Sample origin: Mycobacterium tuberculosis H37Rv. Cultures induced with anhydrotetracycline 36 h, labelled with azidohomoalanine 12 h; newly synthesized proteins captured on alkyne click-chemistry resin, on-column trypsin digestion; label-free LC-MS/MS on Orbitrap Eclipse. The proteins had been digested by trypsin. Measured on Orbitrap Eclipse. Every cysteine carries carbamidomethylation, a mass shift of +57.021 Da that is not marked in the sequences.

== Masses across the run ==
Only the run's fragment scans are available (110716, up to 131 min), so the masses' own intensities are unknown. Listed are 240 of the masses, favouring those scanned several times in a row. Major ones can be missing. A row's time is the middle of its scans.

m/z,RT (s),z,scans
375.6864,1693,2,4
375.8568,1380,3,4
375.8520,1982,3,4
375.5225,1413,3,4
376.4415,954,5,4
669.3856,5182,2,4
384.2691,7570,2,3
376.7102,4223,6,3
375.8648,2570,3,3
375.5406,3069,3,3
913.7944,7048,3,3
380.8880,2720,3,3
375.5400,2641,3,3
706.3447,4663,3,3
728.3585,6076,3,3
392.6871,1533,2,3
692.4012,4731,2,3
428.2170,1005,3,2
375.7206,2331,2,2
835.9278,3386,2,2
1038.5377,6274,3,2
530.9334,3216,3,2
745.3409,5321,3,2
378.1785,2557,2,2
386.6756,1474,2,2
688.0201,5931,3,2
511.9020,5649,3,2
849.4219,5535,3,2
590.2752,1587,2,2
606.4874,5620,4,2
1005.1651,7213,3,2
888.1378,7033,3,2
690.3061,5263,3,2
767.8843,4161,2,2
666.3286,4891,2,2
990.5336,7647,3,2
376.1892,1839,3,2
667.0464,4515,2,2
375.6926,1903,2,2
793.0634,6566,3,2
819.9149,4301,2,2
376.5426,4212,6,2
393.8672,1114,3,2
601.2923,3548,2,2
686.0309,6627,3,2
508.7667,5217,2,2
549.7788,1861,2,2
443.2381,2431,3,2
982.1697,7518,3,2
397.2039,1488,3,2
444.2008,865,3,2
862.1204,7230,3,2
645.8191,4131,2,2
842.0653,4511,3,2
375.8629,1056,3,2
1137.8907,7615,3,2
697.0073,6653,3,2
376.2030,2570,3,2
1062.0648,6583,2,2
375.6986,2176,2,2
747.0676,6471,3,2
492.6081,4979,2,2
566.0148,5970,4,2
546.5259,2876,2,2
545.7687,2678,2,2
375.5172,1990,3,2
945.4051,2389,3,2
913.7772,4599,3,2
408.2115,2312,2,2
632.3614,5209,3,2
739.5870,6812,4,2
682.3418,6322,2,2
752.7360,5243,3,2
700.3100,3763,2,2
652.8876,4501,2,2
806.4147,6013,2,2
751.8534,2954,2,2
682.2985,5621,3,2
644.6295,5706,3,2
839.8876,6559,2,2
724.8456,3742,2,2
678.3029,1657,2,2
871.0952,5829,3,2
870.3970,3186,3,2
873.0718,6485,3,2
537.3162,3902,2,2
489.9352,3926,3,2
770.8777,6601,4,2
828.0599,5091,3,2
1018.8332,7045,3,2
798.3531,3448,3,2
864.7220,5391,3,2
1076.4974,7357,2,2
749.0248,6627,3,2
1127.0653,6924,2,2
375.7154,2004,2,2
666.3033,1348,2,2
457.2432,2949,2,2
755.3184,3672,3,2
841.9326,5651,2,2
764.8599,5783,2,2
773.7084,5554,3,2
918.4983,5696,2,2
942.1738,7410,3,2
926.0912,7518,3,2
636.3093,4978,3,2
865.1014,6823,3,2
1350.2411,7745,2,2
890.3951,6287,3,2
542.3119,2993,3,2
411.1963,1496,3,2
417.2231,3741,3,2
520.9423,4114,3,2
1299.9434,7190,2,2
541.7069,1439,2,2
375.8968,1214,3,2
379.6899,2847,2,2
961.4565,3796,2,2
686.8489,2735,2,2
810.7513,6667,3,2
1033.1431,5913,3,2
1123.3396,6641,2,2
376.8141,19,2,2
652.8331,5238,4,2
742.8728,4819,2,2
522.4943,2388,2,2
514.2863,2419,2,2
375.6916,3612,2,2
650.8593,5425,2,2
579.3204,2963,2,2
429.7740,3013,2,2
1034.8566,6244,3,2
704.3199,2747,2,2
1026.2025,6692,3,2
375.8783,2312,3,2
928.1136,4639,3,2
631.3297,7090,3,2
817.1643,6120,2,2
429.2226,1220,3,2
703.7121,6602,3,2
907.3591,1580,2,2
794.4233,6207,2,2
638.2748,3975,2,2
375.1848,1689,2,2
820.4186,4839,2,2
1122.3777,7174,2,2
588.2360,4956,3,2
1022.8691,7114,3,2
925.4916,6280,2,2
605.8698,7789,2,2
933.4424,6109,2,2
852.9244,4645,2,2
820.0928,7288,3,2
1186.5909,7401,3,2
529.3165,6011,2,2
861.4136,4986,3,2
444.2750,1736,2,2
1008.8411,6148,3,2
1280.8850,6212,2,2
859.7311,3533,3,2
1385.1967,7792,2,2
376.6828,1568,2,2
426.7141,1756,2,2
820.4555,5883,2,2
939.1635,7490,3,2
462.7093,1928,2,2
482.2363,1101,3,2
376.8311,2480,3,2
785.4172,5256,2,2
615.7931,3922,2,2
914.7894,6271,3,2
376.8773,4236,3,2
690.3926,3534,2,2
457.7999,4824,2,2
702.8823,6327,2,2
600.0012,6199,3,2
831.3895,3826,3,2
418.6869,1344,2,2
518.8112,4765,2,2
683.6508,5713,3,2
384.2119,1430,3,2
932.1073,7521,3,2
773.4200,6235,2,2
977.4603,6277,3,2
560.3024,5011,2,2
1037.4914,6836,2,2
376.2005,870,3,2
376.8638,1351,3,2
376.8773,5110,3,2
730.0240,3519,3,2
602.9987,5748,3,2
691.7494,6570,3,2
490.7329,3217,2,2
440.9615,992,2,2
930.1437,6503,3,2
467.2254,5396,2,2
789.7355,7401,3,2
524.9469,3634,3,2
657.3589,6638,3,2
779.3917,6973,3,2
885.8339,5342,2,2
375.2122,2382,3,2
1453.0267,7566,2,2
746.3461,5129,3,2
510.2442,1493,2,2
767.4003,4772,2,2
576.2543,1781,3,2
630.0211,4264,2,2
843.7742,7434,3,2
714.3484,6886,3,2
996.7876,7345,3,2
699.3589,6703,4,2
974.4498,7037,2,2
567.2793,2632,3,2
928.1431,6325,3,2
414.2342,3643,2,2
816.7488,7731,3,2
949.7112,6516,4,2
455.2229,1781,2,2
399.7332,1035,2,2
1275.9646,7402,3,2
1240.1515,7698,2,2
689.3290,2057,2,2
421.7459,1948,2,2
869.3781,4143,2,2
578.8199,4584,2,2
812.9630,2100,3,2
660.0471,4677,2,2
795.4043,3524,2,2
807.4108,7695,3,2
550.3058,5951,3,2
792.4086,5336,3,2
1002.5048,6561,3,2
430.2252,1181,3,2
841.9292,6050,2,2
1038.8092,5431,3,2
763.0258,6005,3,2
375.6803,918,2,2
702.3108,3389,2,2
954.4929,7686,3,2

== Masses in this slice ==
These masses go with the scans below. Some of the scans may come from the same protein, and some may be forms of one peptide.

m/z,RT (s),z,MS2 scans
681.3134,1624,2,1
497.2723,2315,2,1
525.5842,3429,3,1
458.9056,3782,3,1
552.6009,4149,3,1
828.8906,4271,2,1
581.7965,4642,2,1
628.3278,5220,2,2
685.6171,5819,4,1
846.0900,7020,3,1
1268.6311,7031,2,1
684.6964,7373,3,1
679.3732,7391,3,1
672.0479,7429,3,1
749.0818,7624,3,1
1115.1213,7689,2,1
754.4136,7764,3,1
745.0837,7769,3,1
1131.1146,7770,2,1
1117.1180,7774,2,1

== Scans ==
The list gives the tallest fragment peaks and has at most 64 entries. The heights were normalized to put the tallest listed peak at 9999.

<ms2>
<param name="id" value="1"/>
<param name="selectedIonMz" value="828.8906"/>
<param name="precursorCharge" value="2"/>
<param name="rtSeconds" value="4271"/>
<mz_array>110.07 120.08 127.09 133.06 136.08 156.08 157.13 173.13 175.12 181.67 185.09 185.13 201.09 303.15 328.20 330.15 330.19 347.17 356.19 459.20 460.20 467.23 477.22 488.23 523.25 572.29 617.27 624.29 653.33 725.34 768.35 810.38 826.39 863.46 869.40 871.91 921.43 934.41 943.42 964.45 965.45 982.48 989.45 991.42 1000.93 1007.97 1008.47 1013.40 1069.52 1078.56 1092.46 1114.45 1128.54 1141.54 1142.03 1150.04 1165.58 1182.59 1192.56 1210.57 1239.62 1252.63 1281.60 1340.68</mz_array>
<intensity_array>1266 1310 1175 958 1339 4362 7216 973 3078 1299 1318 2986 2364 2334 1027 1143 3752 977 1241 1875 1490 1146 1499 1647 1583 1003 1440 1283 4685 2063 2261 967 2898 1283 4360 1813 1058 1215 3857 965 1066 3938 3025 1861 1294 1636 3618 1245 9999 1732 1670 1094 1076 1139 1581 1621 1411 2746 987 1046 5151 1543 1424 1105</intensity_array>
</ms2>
Likeliest peptide: SN(deam)SQGLSLTDSVYER (confidence 0.95)
Source protein: ATP-dependent Clp protease proteolytic subunit 1 (clpP1, P9WPC5)
What each peak is: 136.08 immonium Y; 175.12 y1+; 467.23 y3+; 653.33 y5+; 768.35 y6+; 869.40 y7+; 982.48 y8+; 1069.52 y9+; 1165.58 y10-NH3+; 1239.62 y11+

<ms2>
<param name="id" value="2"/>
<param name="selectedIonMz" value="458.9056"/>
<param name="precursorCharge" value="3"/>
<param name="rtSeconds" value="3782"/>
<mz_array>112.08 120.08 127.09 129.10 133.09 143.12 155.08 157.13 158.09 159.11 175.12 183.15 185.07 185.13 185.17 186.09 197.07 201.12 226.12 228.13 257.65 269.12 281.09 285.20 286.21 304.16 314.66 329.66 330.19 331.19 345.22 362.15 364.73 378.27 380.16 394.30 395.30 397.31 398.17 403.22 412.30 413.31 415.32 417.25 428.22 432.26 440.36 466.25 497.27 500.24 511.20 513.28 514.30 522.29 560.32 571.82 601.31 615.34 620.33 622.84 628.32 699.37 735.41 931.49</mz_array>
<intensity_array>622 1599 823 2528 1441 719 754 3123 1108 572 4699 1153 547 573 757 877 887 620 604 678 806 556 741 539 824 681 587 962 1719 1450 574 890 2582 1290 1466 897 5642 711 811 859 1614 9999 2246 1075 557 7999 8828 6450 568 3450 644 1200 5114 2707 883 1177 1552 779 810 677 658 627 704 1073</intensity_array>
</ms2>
Likeliest peptide: LNAEFTGQPIER (confidence 0.99)
Source protein: ATP-dependent Clp protease proteolytic subunit 1 (clpP1, P9WPC5)
What each peak is: 120.08 immonium F; 158.09 y1-NH3+; 175.12 y1+; 228.13 b2+; 257.65 y4++; 304.16 y2+; 417.25 y3+; 428.22 b4+; 497.27 y4-NH3+; 514.30 y4+; 699.37 y6+

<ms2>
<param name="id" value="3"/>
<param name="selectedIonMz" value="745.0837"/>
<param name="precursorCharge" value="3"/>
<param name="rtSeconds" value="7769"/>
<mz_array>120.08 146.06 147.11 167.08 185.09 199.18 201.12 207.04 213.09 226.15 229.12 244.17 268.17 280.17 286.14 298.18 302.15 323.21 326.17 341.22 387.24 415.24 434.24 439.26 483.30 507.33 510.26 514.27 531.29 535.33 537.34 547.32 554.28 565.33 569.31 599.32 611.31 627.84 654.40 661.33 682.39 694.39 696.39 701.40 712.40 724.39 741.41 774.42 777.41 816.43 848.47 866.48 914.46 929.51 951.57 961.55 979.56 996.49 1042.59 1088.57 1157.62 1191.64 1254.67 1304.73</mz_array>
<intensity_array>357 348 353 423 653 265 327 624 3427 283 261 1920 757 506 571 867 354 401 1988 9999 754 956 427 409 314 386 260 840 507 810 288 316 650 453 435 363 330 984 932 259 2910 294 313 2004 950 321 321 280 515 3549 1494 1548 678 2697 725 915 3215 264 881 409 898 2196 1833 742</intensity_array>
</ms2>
Likeliest peptide: FPGLPGLPSLPDIIDGLW(kyn)PPK (confidence 0.90)
Source protein: ESX-1 secretion-associated protein EspE (espE, P9WJD3)
What each peak is: 120.08 immonium F; 147.11 y1+; 167.08 PS-H2O internal; 185.09 PS internal; 201.12 SL internal; 213.09 PD internal; 226.15 y2-H2O+; 229.12 DI internal; 244.17 y2+; 268.17 PGL internal; 280.17 LPS-H2O internal; 286.14 IDG internal; 298.18 LPS internal; 302.15 b3+; 323.21 y3-H2O+; 326.17 LPD internal; 341.22 y3+; 387.24 a4+; 415.24 b4+; 439.26 LPDI internal; 510.26 PSLPD internal; 514.27 y4-NH3+; 531.29 y4+; 535.33 PGLPGL internal; 554.28 PDIID internal; 565.33 PGLPSL internal; 569.31 b6+; 611.31 PDIIDG internal; 627.84 y11++; 654.40 a7+; 682.39 b7+; 701.40 y6+; 816.43 y7+; 848.47 b9-H2O+; 866.48 b9+; 929.51 y8+; 951.57 a10+; 961.55 b10-H2O+; 979.56 b10+; 1042.59 y9+; 1157.62 y10+; 1191.64 b12+; 1254.67 y11+; 1304.73 b13+

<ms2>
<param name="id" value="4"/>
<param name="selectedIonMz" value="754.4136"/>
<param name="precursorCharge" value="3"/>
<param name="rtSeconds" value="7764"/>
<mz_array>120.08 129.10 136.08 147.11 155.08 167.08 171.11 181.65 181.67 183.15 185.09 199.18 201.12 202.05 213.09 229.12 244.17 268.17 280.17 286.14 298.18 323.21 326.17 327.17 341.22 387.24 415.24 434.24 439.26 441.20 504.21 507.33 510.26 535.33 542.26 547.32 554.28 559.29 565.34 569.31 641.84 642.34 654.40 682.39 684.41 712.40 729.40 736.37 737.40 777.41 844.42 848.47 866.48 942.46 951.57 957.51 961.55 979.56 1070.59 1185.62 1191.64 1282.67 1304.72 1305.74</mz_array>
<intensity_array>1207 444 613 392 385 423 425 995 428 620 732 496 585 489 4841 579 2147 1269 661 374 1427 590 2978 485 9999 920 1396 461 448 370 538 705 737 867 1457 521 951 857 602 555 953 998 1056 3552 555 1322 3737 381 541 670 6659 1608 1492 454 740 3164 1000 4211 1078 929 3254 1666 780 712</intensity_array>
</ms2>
Compared with scan 3, this peptide measures about 27.99 Da heavier. Shared peaks include scan 3's b7+, b9+, b10+, b12+, b13+, y1+, y2+ and y3+. Shifted by that mass: scan 3's y4+ to 559.29, y6+ to 729.40, y7+ to 844.42, y8+ to 957.51, y9+ to 1070.59.
Likeliest peptide: FPGLPGLPSLPDIIDGLW(diox)PPK (confidence 0.90)
Source protein: ESX-1 secretion-associated protein EspE (espE, P9WJD3)
What each peak is: 120.08 immonium F; 129.10 y1-H2O+; 147.11 y1+; 155.08 PG internal; 167.08 PS-H2O internal; 171.11 y3++; 185.09 PS internal; 201.12 SL internal; 213.09 PD internal; 229.12 DI internal; 244.17 y2+; 268.17 PGL internal; 280.17 LPS-H2O internal; 286.14 IDG internal; 298.18 LPS internal; 323.21 y3-H2O+; 326.17 LPD internal; 341.22 y3+; 387.24 a4+; 415.24 b4+; 439.26 LPDI internal; 504.21 DGLW(diox) internal; 510.26 PSLPD internal; 535.33 PGLPGL internal; 542.26 y4-NH3+; 554.28 PDIID internal; 559.29 y4+; 565.34 PGLPSL internal; 569.31 b6+; 641.84 y11++; 642.34 y11++ isotope; 654.40 a7+; 682.39 b7+; 729.40 y6+; 844.42 y7+; 848.47 b9-H2O+; 866.48 b9+; 951.57 a10+; 957.51 y8+; 961.55 b10-H2O+; 979.56 b10+; 1070.59 y9+; 1185.62 y10+; 1191.64 b12+; 1282.67 y11+; 1304.72 b13+

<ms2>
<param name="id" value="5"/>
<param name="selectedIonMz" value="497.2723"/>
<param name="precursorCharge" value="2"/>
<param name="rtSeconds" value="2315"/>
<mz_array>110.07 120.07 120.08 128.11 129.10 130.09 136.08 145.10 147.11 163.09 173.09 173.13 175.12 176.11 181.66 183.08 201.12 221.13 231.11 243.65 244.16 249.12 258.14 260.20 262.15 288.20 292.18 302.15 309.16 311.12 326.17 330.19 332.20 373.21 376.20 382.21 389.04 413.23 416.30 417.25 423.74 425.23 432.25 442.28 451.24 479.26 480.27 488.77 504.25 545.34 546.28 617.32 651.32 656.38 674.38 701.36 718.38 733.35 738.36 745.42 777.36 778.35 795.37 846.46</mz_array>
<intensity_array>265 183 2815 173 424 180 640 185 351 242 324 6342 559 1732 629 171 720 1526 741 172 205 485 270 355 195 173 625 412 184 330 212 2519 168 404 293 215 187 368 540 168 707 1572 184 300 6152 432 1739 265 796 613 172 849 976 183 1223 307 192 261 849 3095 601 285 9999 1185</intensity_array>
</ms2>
Likeliest peptide: FTAEELRK (confidence 0.99)
Source protein: Heparin-binding hemagglutinin (hbhA, P9WIP9)
What each peak is: 120.08 immonium F; 129.10 y1-H2O+; 130.09 y1-NH3+; 147.11 y1+; 221.13 a2+; 231.11 b2-H2O+; 249.12 b2+; 302.15 b3-H2O+; 373.21 y6++; 416.30 y3+; 423.74 y7++; 545.34 y4+; 656.38 y5-H2O+; 674.38 y5+; 745.42 y6+; 846.46 y7+
Probable second peptide in the scan: SIGSFQNSR (2+, m/z 498.25): 175.12 y1+; 201.12 b2+; 258.14 b3+; 262.15 y2+; 376.20 y3+; 504.25 y4+; 651.32 y5+; 738.36 y6+; 795.37 y7+

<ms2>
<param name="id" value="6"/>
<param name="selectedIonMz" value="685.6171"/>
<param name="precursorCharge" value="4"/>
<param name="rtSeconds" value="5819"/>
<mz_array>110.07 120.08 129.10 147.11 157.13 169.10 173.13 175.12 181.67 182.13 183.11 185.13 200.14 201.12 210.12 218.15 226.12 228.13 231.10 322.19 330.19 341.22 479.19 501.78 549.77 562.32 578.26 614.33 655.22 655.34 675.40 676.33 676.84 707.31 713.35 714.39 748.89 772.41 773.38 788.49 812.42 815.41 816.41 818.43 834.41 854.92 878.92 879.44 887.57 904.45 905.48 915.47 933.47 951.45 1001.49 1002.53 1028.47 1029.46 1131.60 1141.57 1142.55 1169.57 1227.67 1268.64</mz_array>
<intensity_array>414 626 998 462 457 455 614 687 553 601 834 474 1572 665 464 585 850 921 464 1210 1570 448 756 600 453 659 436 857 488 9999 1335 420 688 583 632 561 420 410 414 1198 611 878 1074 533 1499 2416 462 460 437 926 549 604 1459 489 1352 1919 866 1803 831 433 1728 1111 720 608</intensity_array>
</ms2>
Likeliest peptide: SLQAAGLEVGAISDVTPQPHN(deam)GVRPPK (confidence 0.75)
Source protein: Small ribosomal subunit protein uS11 (rpsK, P9WH65), if the peptide is right
What each peak is: 110.07 immonium H; 129.10 y1-H2O+; 147.11 y1+; 173.13 a2+; 183.11 b2-H2O+; 201.12 b2+; 341.22 y3+; 501.78 y9++; 614.33 y11++; 714.39 y13++; 815.41 y15++; 1002.53 y9+; 1227.67 y11+

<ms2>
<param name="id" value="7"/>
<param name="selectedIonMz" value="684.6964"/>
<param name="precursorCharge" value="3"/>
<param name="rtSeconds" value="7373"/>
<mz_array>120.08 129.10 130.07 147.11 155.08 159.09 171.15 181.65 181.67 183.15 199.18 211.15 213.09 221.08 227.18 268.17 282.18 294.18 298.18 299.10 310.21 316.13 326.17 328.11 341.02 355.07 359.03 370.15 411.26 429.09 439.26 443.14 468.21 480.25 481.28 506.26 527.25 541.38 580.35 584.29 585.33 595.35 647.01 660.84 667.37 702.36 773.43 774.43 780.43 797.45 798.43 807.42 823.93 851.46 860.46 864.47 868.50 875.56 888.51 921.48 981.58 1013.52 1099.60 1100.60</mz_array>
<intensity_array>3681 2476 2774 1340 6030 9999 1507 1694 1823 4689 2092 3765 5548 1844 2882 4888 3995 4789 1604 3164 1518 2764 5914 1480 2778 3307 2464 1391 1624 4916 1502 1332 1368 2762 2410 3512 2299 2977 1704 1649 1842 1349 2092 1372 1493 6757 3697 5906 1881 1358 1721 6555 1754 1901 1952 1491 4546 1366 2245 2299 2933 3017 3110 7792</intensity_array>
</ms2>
Likeliest peptide: LPDIPIPGLPDIPGLPDFK with a calcium ion in place of two protons (+37.947 Da) (unlocalised) (confidence 0.40)
Source protein: ESX-1 secretion-associated protein EspE (espE, P9WJD3), if the peptide is right
What each peak is: 120.08 immonium F; 129.10 y1-H2O+; 147.11 y1+; 183.15 a2+; 211.15 b2+; 268.17 IPG internal; 294.18 y2+; 298.18 a3+; 326.17 b3+; 480.25 PGLPD internal; 506.26 y4+; 647.01 y18+++; 702.36 y13++; 773.43 y7+; 807.42 y15++; 868.50 y8-H2O+; 921.48 y17++

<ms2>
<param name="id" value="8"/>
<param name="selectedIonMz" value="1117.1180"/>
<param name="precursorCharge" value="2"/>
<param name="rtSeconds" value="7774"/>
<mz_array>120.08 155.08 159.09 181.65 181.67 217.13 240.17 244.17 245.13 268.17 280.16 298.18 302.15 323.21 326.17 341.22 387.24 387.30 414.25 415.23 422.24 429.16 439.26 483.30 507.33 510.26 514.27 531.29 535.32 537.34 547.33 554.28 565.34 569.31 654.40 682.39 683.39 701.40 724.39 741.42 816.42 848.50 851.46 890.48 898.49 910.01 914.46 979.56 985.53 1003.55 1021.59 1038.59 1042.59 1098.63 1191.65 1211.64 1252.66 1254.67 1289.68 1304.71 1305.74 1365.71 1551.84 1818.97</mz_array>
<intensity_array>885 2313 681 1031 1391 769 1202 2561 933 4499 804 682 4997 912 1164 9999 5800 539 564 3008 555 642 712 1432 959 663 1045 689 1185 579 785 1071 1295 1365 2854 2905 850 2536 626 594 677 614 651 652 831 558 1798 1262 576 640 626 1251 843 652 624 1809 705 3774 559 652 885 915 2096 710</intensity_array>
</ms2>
The same neutral mass as scan 3, in a different charge state and at about the same time. The peaks in common include that scan's b13+, y2+, y3+, y4+, y6+, y7+, y9+ and y11+.
Likeliest peptide: FPGLPGLPSLPDIIDGLW(kyn)PPK (confidence 0.90)
Source protein: ESX-1 secretion-associated protein EspE (espE, P9WJD3)
What each peak is: 120.08 immonium F; 155.08 PG internal; 159.09 immonium W; 217.13 a2+; 244.17 y2+; 245.13 b2+; 268.17 PGL internal; 280.16 LPS-H2O internal; 298.18 LPS internal; 302.15 b3+; 323.21 y3-H2O+; 326.17 LPD internal; 341.22 y3+; 387.24 a4+; 415.23 b4+; 422.24 PGLPG internal; 439.26 LPDI internal; 514.27 y4-NH3+; 531.29 y4+; 535.32 PGLPGL internal; 554.28 PDIID internal; 565.34 PGLPSL internal; 569.31 b6+; 654.40 a7+; 682.39 b7+; 701.40 y6+; 816.42 y7+; 910.01 y17++; 979.56 b10+; 1042.59 y9+; 1191.65 b12+; 1254.67 y11+; 1304.71 b13+; 1551.84 y14+

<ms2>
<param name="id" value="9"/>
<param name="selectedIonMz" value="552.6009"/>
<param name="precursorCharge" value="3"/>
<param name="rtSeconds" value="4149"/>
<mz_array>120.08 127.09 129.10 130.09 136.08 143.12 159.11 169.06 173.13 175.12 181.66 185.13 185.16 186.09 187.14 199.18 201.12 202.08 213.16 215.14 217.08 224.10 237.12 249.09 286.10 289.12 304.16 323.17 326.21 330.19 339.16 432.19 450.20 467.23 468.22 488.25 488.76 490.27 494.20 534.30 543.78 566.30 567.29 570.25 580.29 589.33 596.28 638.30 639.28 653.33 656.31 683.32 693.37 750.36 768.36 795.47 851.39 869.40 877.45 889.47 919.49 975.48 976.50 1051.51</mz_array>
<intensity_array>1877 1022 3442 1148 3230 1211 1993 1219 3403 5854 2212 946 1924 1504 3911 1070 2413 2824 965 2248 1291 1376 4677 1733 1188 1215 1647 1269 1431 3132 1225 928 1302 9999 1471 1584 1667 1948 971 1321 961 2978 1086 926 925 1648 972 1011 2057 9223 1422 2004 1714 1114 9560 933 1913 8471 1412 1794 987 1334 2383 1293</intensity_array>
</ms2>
Against scan 1, the neutral mass is about 0.99 Da lighter. The peaks in common include scan 1's y1+, y3+, y5+, y6+ and y7+.
Likeliest peptide: SNSQGLSLTDSVYER (confidence 0.99)
Source protein: ATP-dependent Clp protease proteolytic subunit 1 (clpP1, P9WPC5)
What each peak is: 136.08 immonium Y; 173.13 LS-CO internal; 175.12 y1+; 186.09 QG internal; 187.14 LT-CO internal; 201.12 LS internal; 202.08 b2+; 215.14 LT internal; 217.08 TD internal; 289.12 b3+; 304.16 y2+; 450.20 y3-NH3+; 467.23 y3+; 566.30 y4+; 570.25 b6-NH3+; 653.33 y5+; 656.31 b7-H2O+; 768.36 y6+; 851.39 y7-H2O+; 869.40 y7+; 1051.51 y9-H2O+

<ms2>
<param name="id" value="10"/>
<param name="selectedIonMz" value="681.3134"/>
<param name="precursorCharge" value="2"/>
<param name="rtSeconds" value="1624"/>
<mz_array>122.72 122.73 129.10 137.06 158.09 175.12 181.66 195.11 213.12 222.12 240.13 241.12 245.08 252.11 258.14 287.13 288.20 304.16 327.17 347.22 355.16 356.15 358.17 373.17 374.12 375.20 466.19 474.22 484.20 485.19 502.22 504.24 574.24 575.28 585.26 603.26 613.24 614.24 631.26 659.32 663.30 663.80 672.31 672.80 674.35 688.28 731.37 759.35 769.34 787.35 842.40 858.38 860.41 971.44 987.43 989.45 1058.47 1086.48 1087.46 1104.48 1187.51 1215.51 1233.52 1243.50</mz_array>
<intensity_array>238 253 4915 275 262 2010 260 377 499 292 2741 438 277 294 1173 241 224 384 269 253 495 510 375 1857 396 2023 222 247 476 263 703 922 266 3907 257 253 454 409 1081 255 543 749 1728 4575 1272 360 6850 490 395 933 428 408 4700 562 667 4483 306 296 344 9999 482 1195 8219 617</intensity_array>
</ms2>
Likeliest peptide: KEDEEGVAEAER (confidence 0.99)
Source protein: ESX-1 secretion-associated protein EspE (espE, P9WJD3)
What each peak is: 158.09 y1-NH3+; 175.12 y1+; 240.13 b2-H2O+; 241.12 b2-NH3+; 245.08 ED internal; 258.14 b2+; 287.13 y2-NH3+; 304.16 y2+; 355.16 b3-H2O+; 356.15 b3-NH3+; 358.17 y3-NH3+; 373.17 b3+; 374.12 EDE internal; 375.20 y3+; 474.22 a4+; 484.20 b4-H2O+; 502.22 b4+; 504.24 y4+; 575.28 y5+; 603.26 a5+; 613.24 b5-H2O+; 631.26 b5+; 672.31 precursor-H2O++; 672.80 precursor-NH3++; 674.35 y6+; 688.28 b6+; 731.37 y7+; 759.35 a7+; 769.34 b7-H2O+; 787.35 b7+; 842.40 y8-H2O+; 858.38 b8+; 860.41 y8+; 971.44 y9-H2O+; 987.43 b9+; 989.45 y9+; 1058.47 b10+; 1086.48 y10-H2O+; 1087.46 y10-NH3+; 1104.48 y10+; 1187.51 b11+; 1215.51 y11-H2O+; 1233.52 y11+

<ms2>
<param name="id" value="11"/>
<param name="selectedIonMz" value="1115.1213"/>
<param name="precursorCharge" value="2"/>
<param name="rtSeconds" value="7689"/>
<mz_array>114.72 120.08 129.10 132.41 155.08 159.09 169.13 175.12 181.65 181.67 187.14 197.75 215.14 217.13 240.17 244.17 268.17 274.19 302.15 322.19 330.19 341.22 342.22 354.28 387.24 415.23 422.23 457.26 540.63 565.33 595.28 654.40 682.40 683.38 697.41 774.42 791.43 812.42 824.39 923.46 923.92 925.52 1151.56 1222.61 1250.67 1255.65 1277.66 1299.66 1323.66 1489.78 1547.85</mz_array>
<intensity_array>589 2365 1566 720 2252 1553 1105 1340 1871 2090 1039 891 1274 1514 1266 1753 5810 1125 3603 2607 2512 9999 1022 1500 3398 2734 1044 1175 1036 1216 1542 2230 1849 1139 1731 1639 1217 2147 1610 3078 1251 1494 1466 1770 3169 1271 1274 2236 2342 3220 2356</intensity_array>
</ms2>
Compared with scan 8, the neutral mass is about 3.99 Da lighter. Recurring here: that scan's b3+, b4+, b7+, y2+ and y3+. Shifted by that mass: that scan's y6+ to 697.41, y7+ to 812.42, y11+ to 1250.67, y14+ to 1547.85.
Likeliest peptide: FPGLPGLPSLPDIIDGLWPPK (confidence 0.90)
Source protein: ESX-1 secretion-associated protein EspE (espE, P9WJD3)
What each peak is: 120.08 immonium F; 129.10 y1-H2O+; 159.09 immonium W; 217.13 a2+; 244.17 y2+; 268.17 PGL internal; 302.15 b3+; 341.22 y3+; 387.24 a4+; 415.23 b4+; 654.40 a7+; 682.40 b7+; 697.41 y6+; 774.42 y14++; 812.42 y7+; 925.52 y8+; 1250.67 y11+; 1547.85 y14+

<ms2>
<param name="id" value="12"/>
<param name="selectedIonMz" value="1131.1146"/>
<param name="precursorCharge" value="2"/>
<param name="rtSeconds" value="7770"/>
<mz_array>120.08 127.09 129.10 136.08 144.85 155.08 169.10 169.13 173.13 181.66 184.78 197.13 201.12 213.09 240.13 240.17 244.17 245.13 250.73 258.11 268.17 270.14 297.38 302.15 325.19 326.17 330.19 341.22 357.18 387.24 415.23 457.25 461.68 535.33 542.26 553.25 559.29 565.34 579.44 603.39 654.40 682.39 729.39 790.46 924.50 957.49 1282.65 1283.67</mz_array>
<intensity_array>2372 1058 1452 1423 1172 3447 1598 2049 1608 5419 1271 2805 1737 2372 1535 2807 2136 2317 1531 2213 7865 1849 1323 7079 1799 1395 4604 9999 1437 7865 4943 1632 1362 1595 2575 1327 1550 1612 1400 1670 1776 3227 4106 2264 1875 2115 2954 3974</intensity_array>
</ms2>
Same neutral mass as scan 4, at another charge and at about the same time. Shared peaks include that scan's b4+, b7+, y2+, y3+ and y6+.
Likeliest peptide: FPGLPGLPSLPDIIDGLW(diox)PPK (confidence 0.90)
Source protein: ESX-1 secretion-associated protein EspE (espE, P9WJD3)
What each peak is: 120.08 immonium F; 129.10 y1-H2O+; 244.17 y2+; 245.13 b2+; 268.17 PGL internal; 302.15 b3+; 325.19 GLPG internal; 326.17 LPD internal; 341.22 y3+; 387.24 a4+; 415.23 b4+; 542.26 y4-NH3+; 654.40 a7+; 682.39 b7+; 729.39 y6+

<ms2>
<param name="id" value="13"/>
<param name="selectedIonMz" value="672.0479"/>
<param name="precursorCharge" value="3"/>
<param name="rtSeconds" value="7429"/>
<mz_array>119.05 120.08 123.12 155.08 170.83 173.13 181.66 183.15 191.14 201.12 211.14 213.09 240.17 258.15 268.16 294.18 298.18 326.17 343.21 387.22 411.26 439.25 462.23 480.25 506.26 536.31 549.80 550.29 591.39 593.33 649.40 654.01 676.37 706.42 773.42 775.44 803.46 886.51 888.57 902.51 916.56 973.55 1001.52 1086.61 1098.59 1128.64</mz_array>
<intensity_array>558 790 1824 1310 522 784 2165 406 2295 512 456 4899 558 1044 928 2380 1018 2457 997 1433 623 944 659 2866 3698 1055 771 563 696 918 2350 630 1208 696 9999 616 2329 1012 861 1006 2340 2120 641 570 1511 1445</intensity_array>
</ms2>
Likeliest peptide: LPDIPIPGLPDIPGLPDFK (confidence 0.99)
Source protein: ESX-1 secretion-associated protein EspE (espE, P9WJD3)
What each peak is: 120.08 immonium F; 155.08 PG internal; 183.15 a2+; 211.14 b2+; 213.09 PD internal; 268.16 IPG internal; 294.18 y2+; 298.18 a3+; 326.17 b3+; 387.22 y7++; 439.25 b4+; 480.25 PGLPD internal; 506.26 y4+; 536.31 b5+; 549.80 y10++; 593.33 PGLPDI internal; 649.40 b6+; 676.37 y6+; 773.42 y7+; 803.46 b8+; 886.51 y8+; 888.57 a9+; 902.51 y17++; 916.56 b9+; 1001.52 y9+; 1098.59 y10+; 1128.64 b11+

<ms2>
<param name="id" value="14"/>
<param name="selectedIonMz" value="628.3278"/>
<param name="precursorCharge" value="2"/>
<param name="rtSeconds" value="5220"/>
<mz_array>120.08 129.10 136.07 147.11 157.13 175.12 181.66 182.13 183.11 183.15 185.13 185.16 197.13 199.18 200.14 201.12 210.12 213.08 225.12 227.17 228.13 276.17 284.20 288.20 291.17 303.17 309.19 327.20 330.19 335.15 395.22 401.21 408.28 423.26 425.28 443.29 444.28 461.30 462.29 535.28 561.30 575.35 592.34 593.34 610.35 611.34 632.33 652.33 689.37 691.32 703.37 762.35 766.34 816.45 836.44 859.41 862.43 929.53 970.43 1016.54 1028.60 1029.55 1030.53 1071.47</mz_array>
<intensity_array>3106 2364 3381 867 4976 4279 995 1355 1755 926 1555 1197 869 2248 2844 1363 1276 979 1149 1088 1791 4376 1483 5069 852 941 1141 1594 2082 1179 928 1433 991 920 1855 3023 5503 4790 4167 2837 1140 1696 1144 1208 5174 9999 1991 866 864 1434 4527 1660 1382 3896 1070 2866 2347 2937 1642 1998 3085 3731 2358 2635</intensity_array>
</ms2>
Likeliest peptide: (pyro)-QAVIVAAGLDCR (confidence 0.90)
Source protein: Putative S-adenosyl-L-methionine-dependent methyltransferase Rv1896c (Rv1896c, P9WFH7)
What each peak is: 175.12 y1+; 335.15 y2+; 395.22 b4+; 691.32 y6+; 762.35 y7+

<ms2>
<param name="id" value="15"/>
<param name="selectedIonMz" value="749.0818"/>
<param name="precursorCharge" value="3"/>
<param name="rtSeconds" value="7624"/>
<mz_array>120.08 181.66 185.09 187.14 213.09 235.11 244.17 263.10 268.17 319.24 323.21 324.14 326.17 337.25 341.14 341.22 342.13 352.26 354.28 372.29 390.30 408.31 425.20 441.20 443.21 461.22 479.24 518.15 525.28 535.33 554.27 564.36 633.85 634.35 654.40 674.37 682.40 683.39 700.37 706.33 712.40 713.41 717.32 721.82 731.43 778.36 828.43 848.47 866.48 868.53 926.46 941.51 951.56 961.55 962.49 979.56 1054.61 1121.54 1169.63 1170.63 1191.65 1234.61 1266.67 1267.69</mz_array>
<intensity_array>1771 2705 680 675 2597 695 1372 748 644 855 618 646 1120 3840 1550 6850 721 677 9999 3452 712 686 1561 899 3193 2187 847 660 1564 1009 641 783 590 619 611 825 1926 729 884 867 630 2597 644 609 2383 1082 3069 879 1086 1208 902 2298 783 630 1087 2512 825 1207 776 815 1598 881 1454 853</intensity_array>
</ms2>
Compared with scan 11, the neutral mass is about 16.00 Da heavier. Recurring here: scan 11's b7+, y2+ and y3+. Moved by the same mass: that scan's y6+ to 713.41, y7+ to 828.43, y8+ to 941.51, y11+ to 1266.67.
Likeliest peptide: FPGLPGLPSLPDIIDGLW(ox)PPK (confidence 0.75)
Source protein: ESX-1 secretion-associated protein EspE (espE, P9WJD3), if the peptide is right
What each peak is: 120.08 immonium F; 244.17 y2+; 268.17 PGL internal; 323.21 y3-H2O+; 326.17 LPD internal; 341.22 y3+; 525.28 y4-H2O+; 535.33 PGLPGL internal; 633.85 y11++; 634.35 y11++ isotope; 654.40 a7+; 682.40 b7+; 713.41 y6+; 828.43 y7+; 848.47 b9-H2O+; 866.48 b9+; 941.51 y8+; 961.55 b10-H2O+; 979.56 b10+; 1054.61 y9+; 1169.63 y10+; 1170.63 y10+ isotope; 1191.65 b12+; 1266.67 y11+

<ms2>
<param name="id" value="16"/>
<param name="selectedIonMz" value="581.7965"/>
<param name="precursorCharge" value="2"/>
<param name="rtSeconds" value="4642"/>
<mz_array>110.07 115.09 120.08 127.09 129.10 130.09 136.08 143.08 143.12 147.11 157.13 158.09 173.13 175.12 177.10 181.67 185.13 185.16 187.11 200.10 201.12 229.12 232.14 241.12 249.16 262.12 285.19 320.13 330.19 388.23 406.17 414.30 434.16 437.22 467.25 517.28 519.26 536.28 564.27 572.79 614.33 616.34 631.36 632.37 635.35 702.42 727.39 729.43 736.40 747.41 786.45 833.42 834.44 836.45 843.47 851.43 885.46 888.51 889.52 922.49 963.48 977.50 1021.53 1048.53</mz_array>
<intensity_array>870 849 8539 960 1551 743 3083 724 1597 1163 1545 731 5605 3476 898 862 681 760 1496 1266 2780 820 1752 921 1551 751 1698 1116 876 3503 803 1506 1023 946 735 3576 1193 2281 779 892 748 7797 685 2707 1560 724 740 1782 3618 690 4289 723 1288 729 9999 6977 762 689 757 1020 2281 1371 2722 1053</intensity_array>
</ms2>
Likeliest peptide: DGFGGIVEGVGR (confidence 0.99)
Source protein: Conserved protein (Rv1977, O53978)
What each peak is: 120.08 immonium F; 158.09 y1-NH3+; 175.12 y1+; 232.14 y2+; 262.12 GFG internal; 320.13 b3+; 388.23 y4+; 406.17 a5+; 434.16 b5+; 517.28 y5+; 572.79 precursor-H2O++; 616.34 y6+; 729.43 y7+; 786.45 y8+; 843.47 y9+

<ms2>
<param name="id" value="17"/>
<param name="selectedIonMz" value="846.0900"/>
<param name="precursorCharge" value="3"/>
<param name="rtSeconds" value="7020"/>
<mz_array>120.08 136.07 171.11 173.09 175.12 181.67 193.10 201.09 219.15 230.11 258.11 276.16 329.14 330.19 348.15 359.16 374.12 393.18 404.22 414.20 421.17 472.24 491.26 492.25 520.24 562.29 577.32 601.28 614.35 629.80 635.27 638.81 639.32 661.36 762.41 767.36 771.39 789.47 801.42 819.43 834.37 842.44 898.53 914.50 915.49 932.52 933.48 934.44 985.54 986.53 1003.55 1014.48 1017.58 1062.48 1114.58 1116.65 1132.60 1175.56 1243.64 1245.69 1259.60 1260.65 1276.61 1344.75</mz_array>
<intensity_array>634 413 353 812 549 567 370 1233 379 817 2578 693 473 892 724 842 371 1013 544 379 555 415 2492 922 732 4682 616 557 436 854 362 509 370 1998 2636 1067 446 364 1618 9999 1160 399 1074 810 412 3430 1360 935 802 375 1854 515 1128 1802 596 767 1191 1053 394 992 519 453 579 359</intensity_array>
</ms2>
Likeliest peptide: AEGYVDQAVELTQEALGTVASQTR (confidence 0.99)
Source protein: Heparin-binding hemagglutinin (hbhA, P9WIP9)
What each peak is: 136.07 immonium Y; 171.11 AV internal; 173.09 a2+; 175.12 y1+; 201.09 b2+; 230.11 a3+; 258.11 b3+; 276.16 y2+; 329.14 QEA internal; 359.16 TQE internal; 393.18 a4+; 404.22 y3+; 414.20 VDQA internal; 421.17 b4+; 472.24 ELTQ internal; 491.26 y4+; 520.24 b5+; 562.29 y5+; 635.27 b6+; 661.36 y6+; 762.41 y7+; 801.42 y8-H2O+; 819.43 y8+; 834.37 b8+; 914.50 y9-H2O+; 915.49 y9-NH3+; 932.52 y9+; 985.54 y10-H2O+; 986.53 y10-NH3+; 1003.55 y10+; 1062.48 b10+; 1114.58 y11-H2O+; 1132.60 y11+; 1175.56 b11+; 1243.64 y12-NH3+; 1260.65 y12+; 1276.61 b12+

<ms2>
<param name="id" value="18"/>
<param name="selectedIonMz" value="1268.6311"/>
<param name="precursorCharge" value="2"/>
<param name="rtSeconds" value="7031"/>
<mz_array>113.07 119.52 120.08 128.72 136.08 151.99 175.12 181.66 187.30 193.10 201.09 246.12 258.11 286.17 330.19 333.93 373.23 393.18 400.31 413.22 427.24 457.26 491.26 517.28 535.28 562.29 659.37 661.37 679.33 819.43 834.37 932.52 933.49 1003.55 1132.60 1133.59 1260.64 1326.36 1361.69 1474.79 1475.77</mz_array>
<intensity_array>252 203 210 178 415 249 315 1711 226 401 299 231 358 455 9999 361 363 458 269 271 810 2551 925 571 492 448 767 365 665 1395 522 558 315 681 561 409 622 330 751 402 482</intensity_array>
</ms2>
The same neutral mass as scan 17, in a different charge state and at about the same time. The peaks in common include that scan's y4+, y5+, y6+, y8+, y9+, y10+, y11+ and y12+.
Likeliest peptide: AEGYVDQAVELTQEALGTVASQTR (confidence 0.99)
Source protein: Heparin-binding hemagglutinin (hbhA, P9WIP9)
What each peak is: 136.08 immonium Y; 175.12 y1+; 201.09 b2+; 258.11 b3+; 491.26 y4+; 562.29 y5+; 661.37 y6+; 819.43 y8+; 834.37 b8+; 932.52 y9+; 1003.55 y10+; 1132.60 y11+; 1260.64 y12+; 1361.69 y13+; 1474.79 y14+

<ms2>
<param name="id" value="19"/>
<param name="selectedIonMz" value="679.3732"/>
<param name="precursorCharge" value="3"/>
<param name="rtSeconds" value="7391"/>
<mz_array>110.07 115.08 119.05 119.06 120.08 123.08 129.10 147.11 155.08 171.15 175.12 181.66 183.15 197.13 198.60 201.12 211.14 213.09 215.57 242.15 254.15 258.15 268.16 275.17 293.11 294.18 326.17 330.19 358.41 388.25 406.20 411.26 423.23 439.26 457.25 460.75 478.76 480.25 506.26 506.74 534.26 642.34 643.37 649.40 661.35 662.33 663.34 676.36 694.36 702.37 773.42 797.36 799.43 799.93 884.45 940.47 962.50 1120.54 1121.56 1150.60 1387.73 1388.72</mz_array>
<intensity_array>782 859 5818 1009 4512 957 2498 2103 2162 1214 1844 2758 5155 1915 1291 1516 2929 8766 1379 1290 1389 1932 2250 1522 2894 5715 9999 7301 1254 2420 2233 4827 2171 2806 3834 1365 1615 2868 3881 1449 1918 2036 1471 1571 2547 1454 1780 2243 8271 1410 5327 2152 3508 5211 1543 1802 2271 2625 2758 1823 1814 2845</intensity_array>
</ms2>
Compared with scan 13, the neutral mass is about 21.98 Da heavier. The peaks in common include that scan's b2+, b3+, b4+, b6+, y2+, y4+, y6+ and y7+. Moved by the same mass: that scan's b11+ to 1150.60.
Likeliest peptide: LPDIPIPGLPDIPGLPDFK + a sodium ion in place of a proton (+21.982 Da) (site open) (confidence 0.90)
Source protein: ESX-1 secretion-associated protein EspE (espE, P9WJD3)
What each peak is: 120.08 immonium F; 129.10 y1-H2O+; 147.11 y1+; 183.15 a2+; 211.14 b2+; 268.16 IPG internal; 294.18 y2+; 326.17 b3+; 411.26 a4+; 439.26 b4+; 480.25 PGLPD internal; 506.26 y4+; 649.40 b6+; 676.36 y6+; 694.36 y13++; 773.42 y7+; 799.43 y15++; 799.93 y15++ isotope; 1150.60 b11+; 1387.73 y13+

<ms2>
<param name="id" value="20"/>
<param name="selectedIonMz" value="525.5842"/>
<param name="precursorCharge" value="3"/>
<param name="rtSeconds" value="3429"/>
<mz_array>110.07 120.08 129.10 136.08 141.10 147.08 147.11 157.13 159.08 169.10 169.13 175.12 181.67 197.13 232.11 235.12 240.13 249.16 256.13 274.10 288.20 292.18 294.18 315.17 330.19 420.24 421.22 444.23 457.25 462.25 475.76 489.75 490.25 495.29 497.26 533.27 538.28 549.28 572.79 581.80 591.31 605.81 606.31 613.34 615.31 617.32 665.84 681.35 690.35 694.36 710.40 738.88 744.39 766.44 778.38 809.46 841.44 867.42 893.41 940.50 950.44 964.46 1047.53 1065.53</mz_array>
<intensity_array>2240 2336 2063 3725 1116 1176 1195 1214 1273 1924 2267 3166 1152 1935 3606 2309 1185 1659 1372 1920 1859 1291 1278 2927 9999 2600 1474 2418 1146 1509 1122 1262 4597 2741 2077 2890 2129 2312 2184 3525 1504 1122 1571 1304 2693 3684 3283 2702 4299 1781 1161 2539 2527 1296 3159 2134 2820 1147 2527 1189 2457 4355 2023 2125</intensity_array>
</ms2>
Likeliest peptide: CVNVHPGFNPYNR at M+1 (confidence 0.55)
Source protein: dTDP-4-amino-4,6-dideoxyglucose formyltransferase (Rv3404c, P9WKZ3), if the peptide is right
What each peak is: 110.07 immonium H; 120.08 immonium F; 136.08 immonium Y; 175.12 y1+; 232.11 a2+; 549.28 y4+; 867.42 y7+; 893.41 b8-H2O+; 964.46 y8+

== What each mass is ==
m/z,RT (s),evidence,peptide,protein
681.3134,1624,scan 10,KEDEEGVAEAER,espE
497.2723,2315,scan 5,FTAEELRK,hbhA
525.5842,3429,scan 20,CVNVHPGFNPYNR at M+1 (uncertain),"Rv3404c, if the peptide is right"
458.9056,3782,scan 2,LNAEFTGQPIER,clpP1
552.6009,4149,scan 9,SNSQGLSLTDSVYER,clpP1
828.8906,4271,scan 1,SN(deam)SQGLSLTDSVYER,clpP1
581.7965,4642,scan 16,DGFGGIVEGVGR,Conserved protein (O53978)
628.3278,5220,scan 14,(pyro)-QAVIVAAGLDCR,Rv1896c
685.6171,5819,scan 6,SLQAAGLEVGAISDVTPQPHN(deam)GVRPPK (uncertain),"rpsK, if the peptide is right"
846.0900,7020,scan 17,AEGYVDQAVELTQEALGTVASQTR,hbhA
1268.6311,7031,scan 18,AEGYVDQAVELTQEALGTVASQTR,hbhA
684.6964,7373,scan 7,LPDIPIPGLPDIPGLPDFK with a calcium ion in place of two protons (+37.947 Da); the site is not settled (only a guess),"espE, if the peptide is right"
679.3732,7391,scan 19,"LPDIPIPGLPDIPGLPDFK, carrying a sodium ion in place of a proton (+21.982 Da) at an undetermined site",espE
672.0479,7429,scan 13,LPDIPIPGLPDIPGLPDFK,espE
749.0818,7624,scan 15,FPGLPGLPSLPDIIDGLW(ox)PPK (uncertain),"espE, if the peptide is right"
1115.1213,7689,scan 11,FPGLPGLPSLPDIIDGLWPPK,espE
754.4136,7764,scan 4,FPGLPGLPSLPDIIDGLW(diox)PPK,espE
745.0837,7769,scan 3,FPGLPGLPSLPDIIDGLW(kyn)PPK,espE
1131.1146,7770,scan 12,FPGLPGLPSLPDIIDGLW(diox)PPK,espE
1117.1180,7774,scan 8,FPGLPGLPSLPDIIDGLW(kyn)PPK,espE

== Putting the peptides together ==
- Scans 1, 2 and 9: 2 peptides of ATP-dependent Clp protease proteolytic subunit 1 (clpP1, P9WPC5). These scans cover residues 9-23 and 153-164 of its 200 residues.
- Scans 3, 4, 8, 10, 11, 12, 13 and 19: 3 peptides of ESX-1 secretion-associated protein EspE (espE, P9WJD3). These scans cover residues 181-220 and 372-383 of its 402 residues. Scans 7 and 15 may belong here too.
- Scans 5, 17 and 18: 2 peptides of Heparin-binding hemagglutinin (hbhA, P9WIP9). These scans cover residues 75-82 and 122-145 of its 199 residues.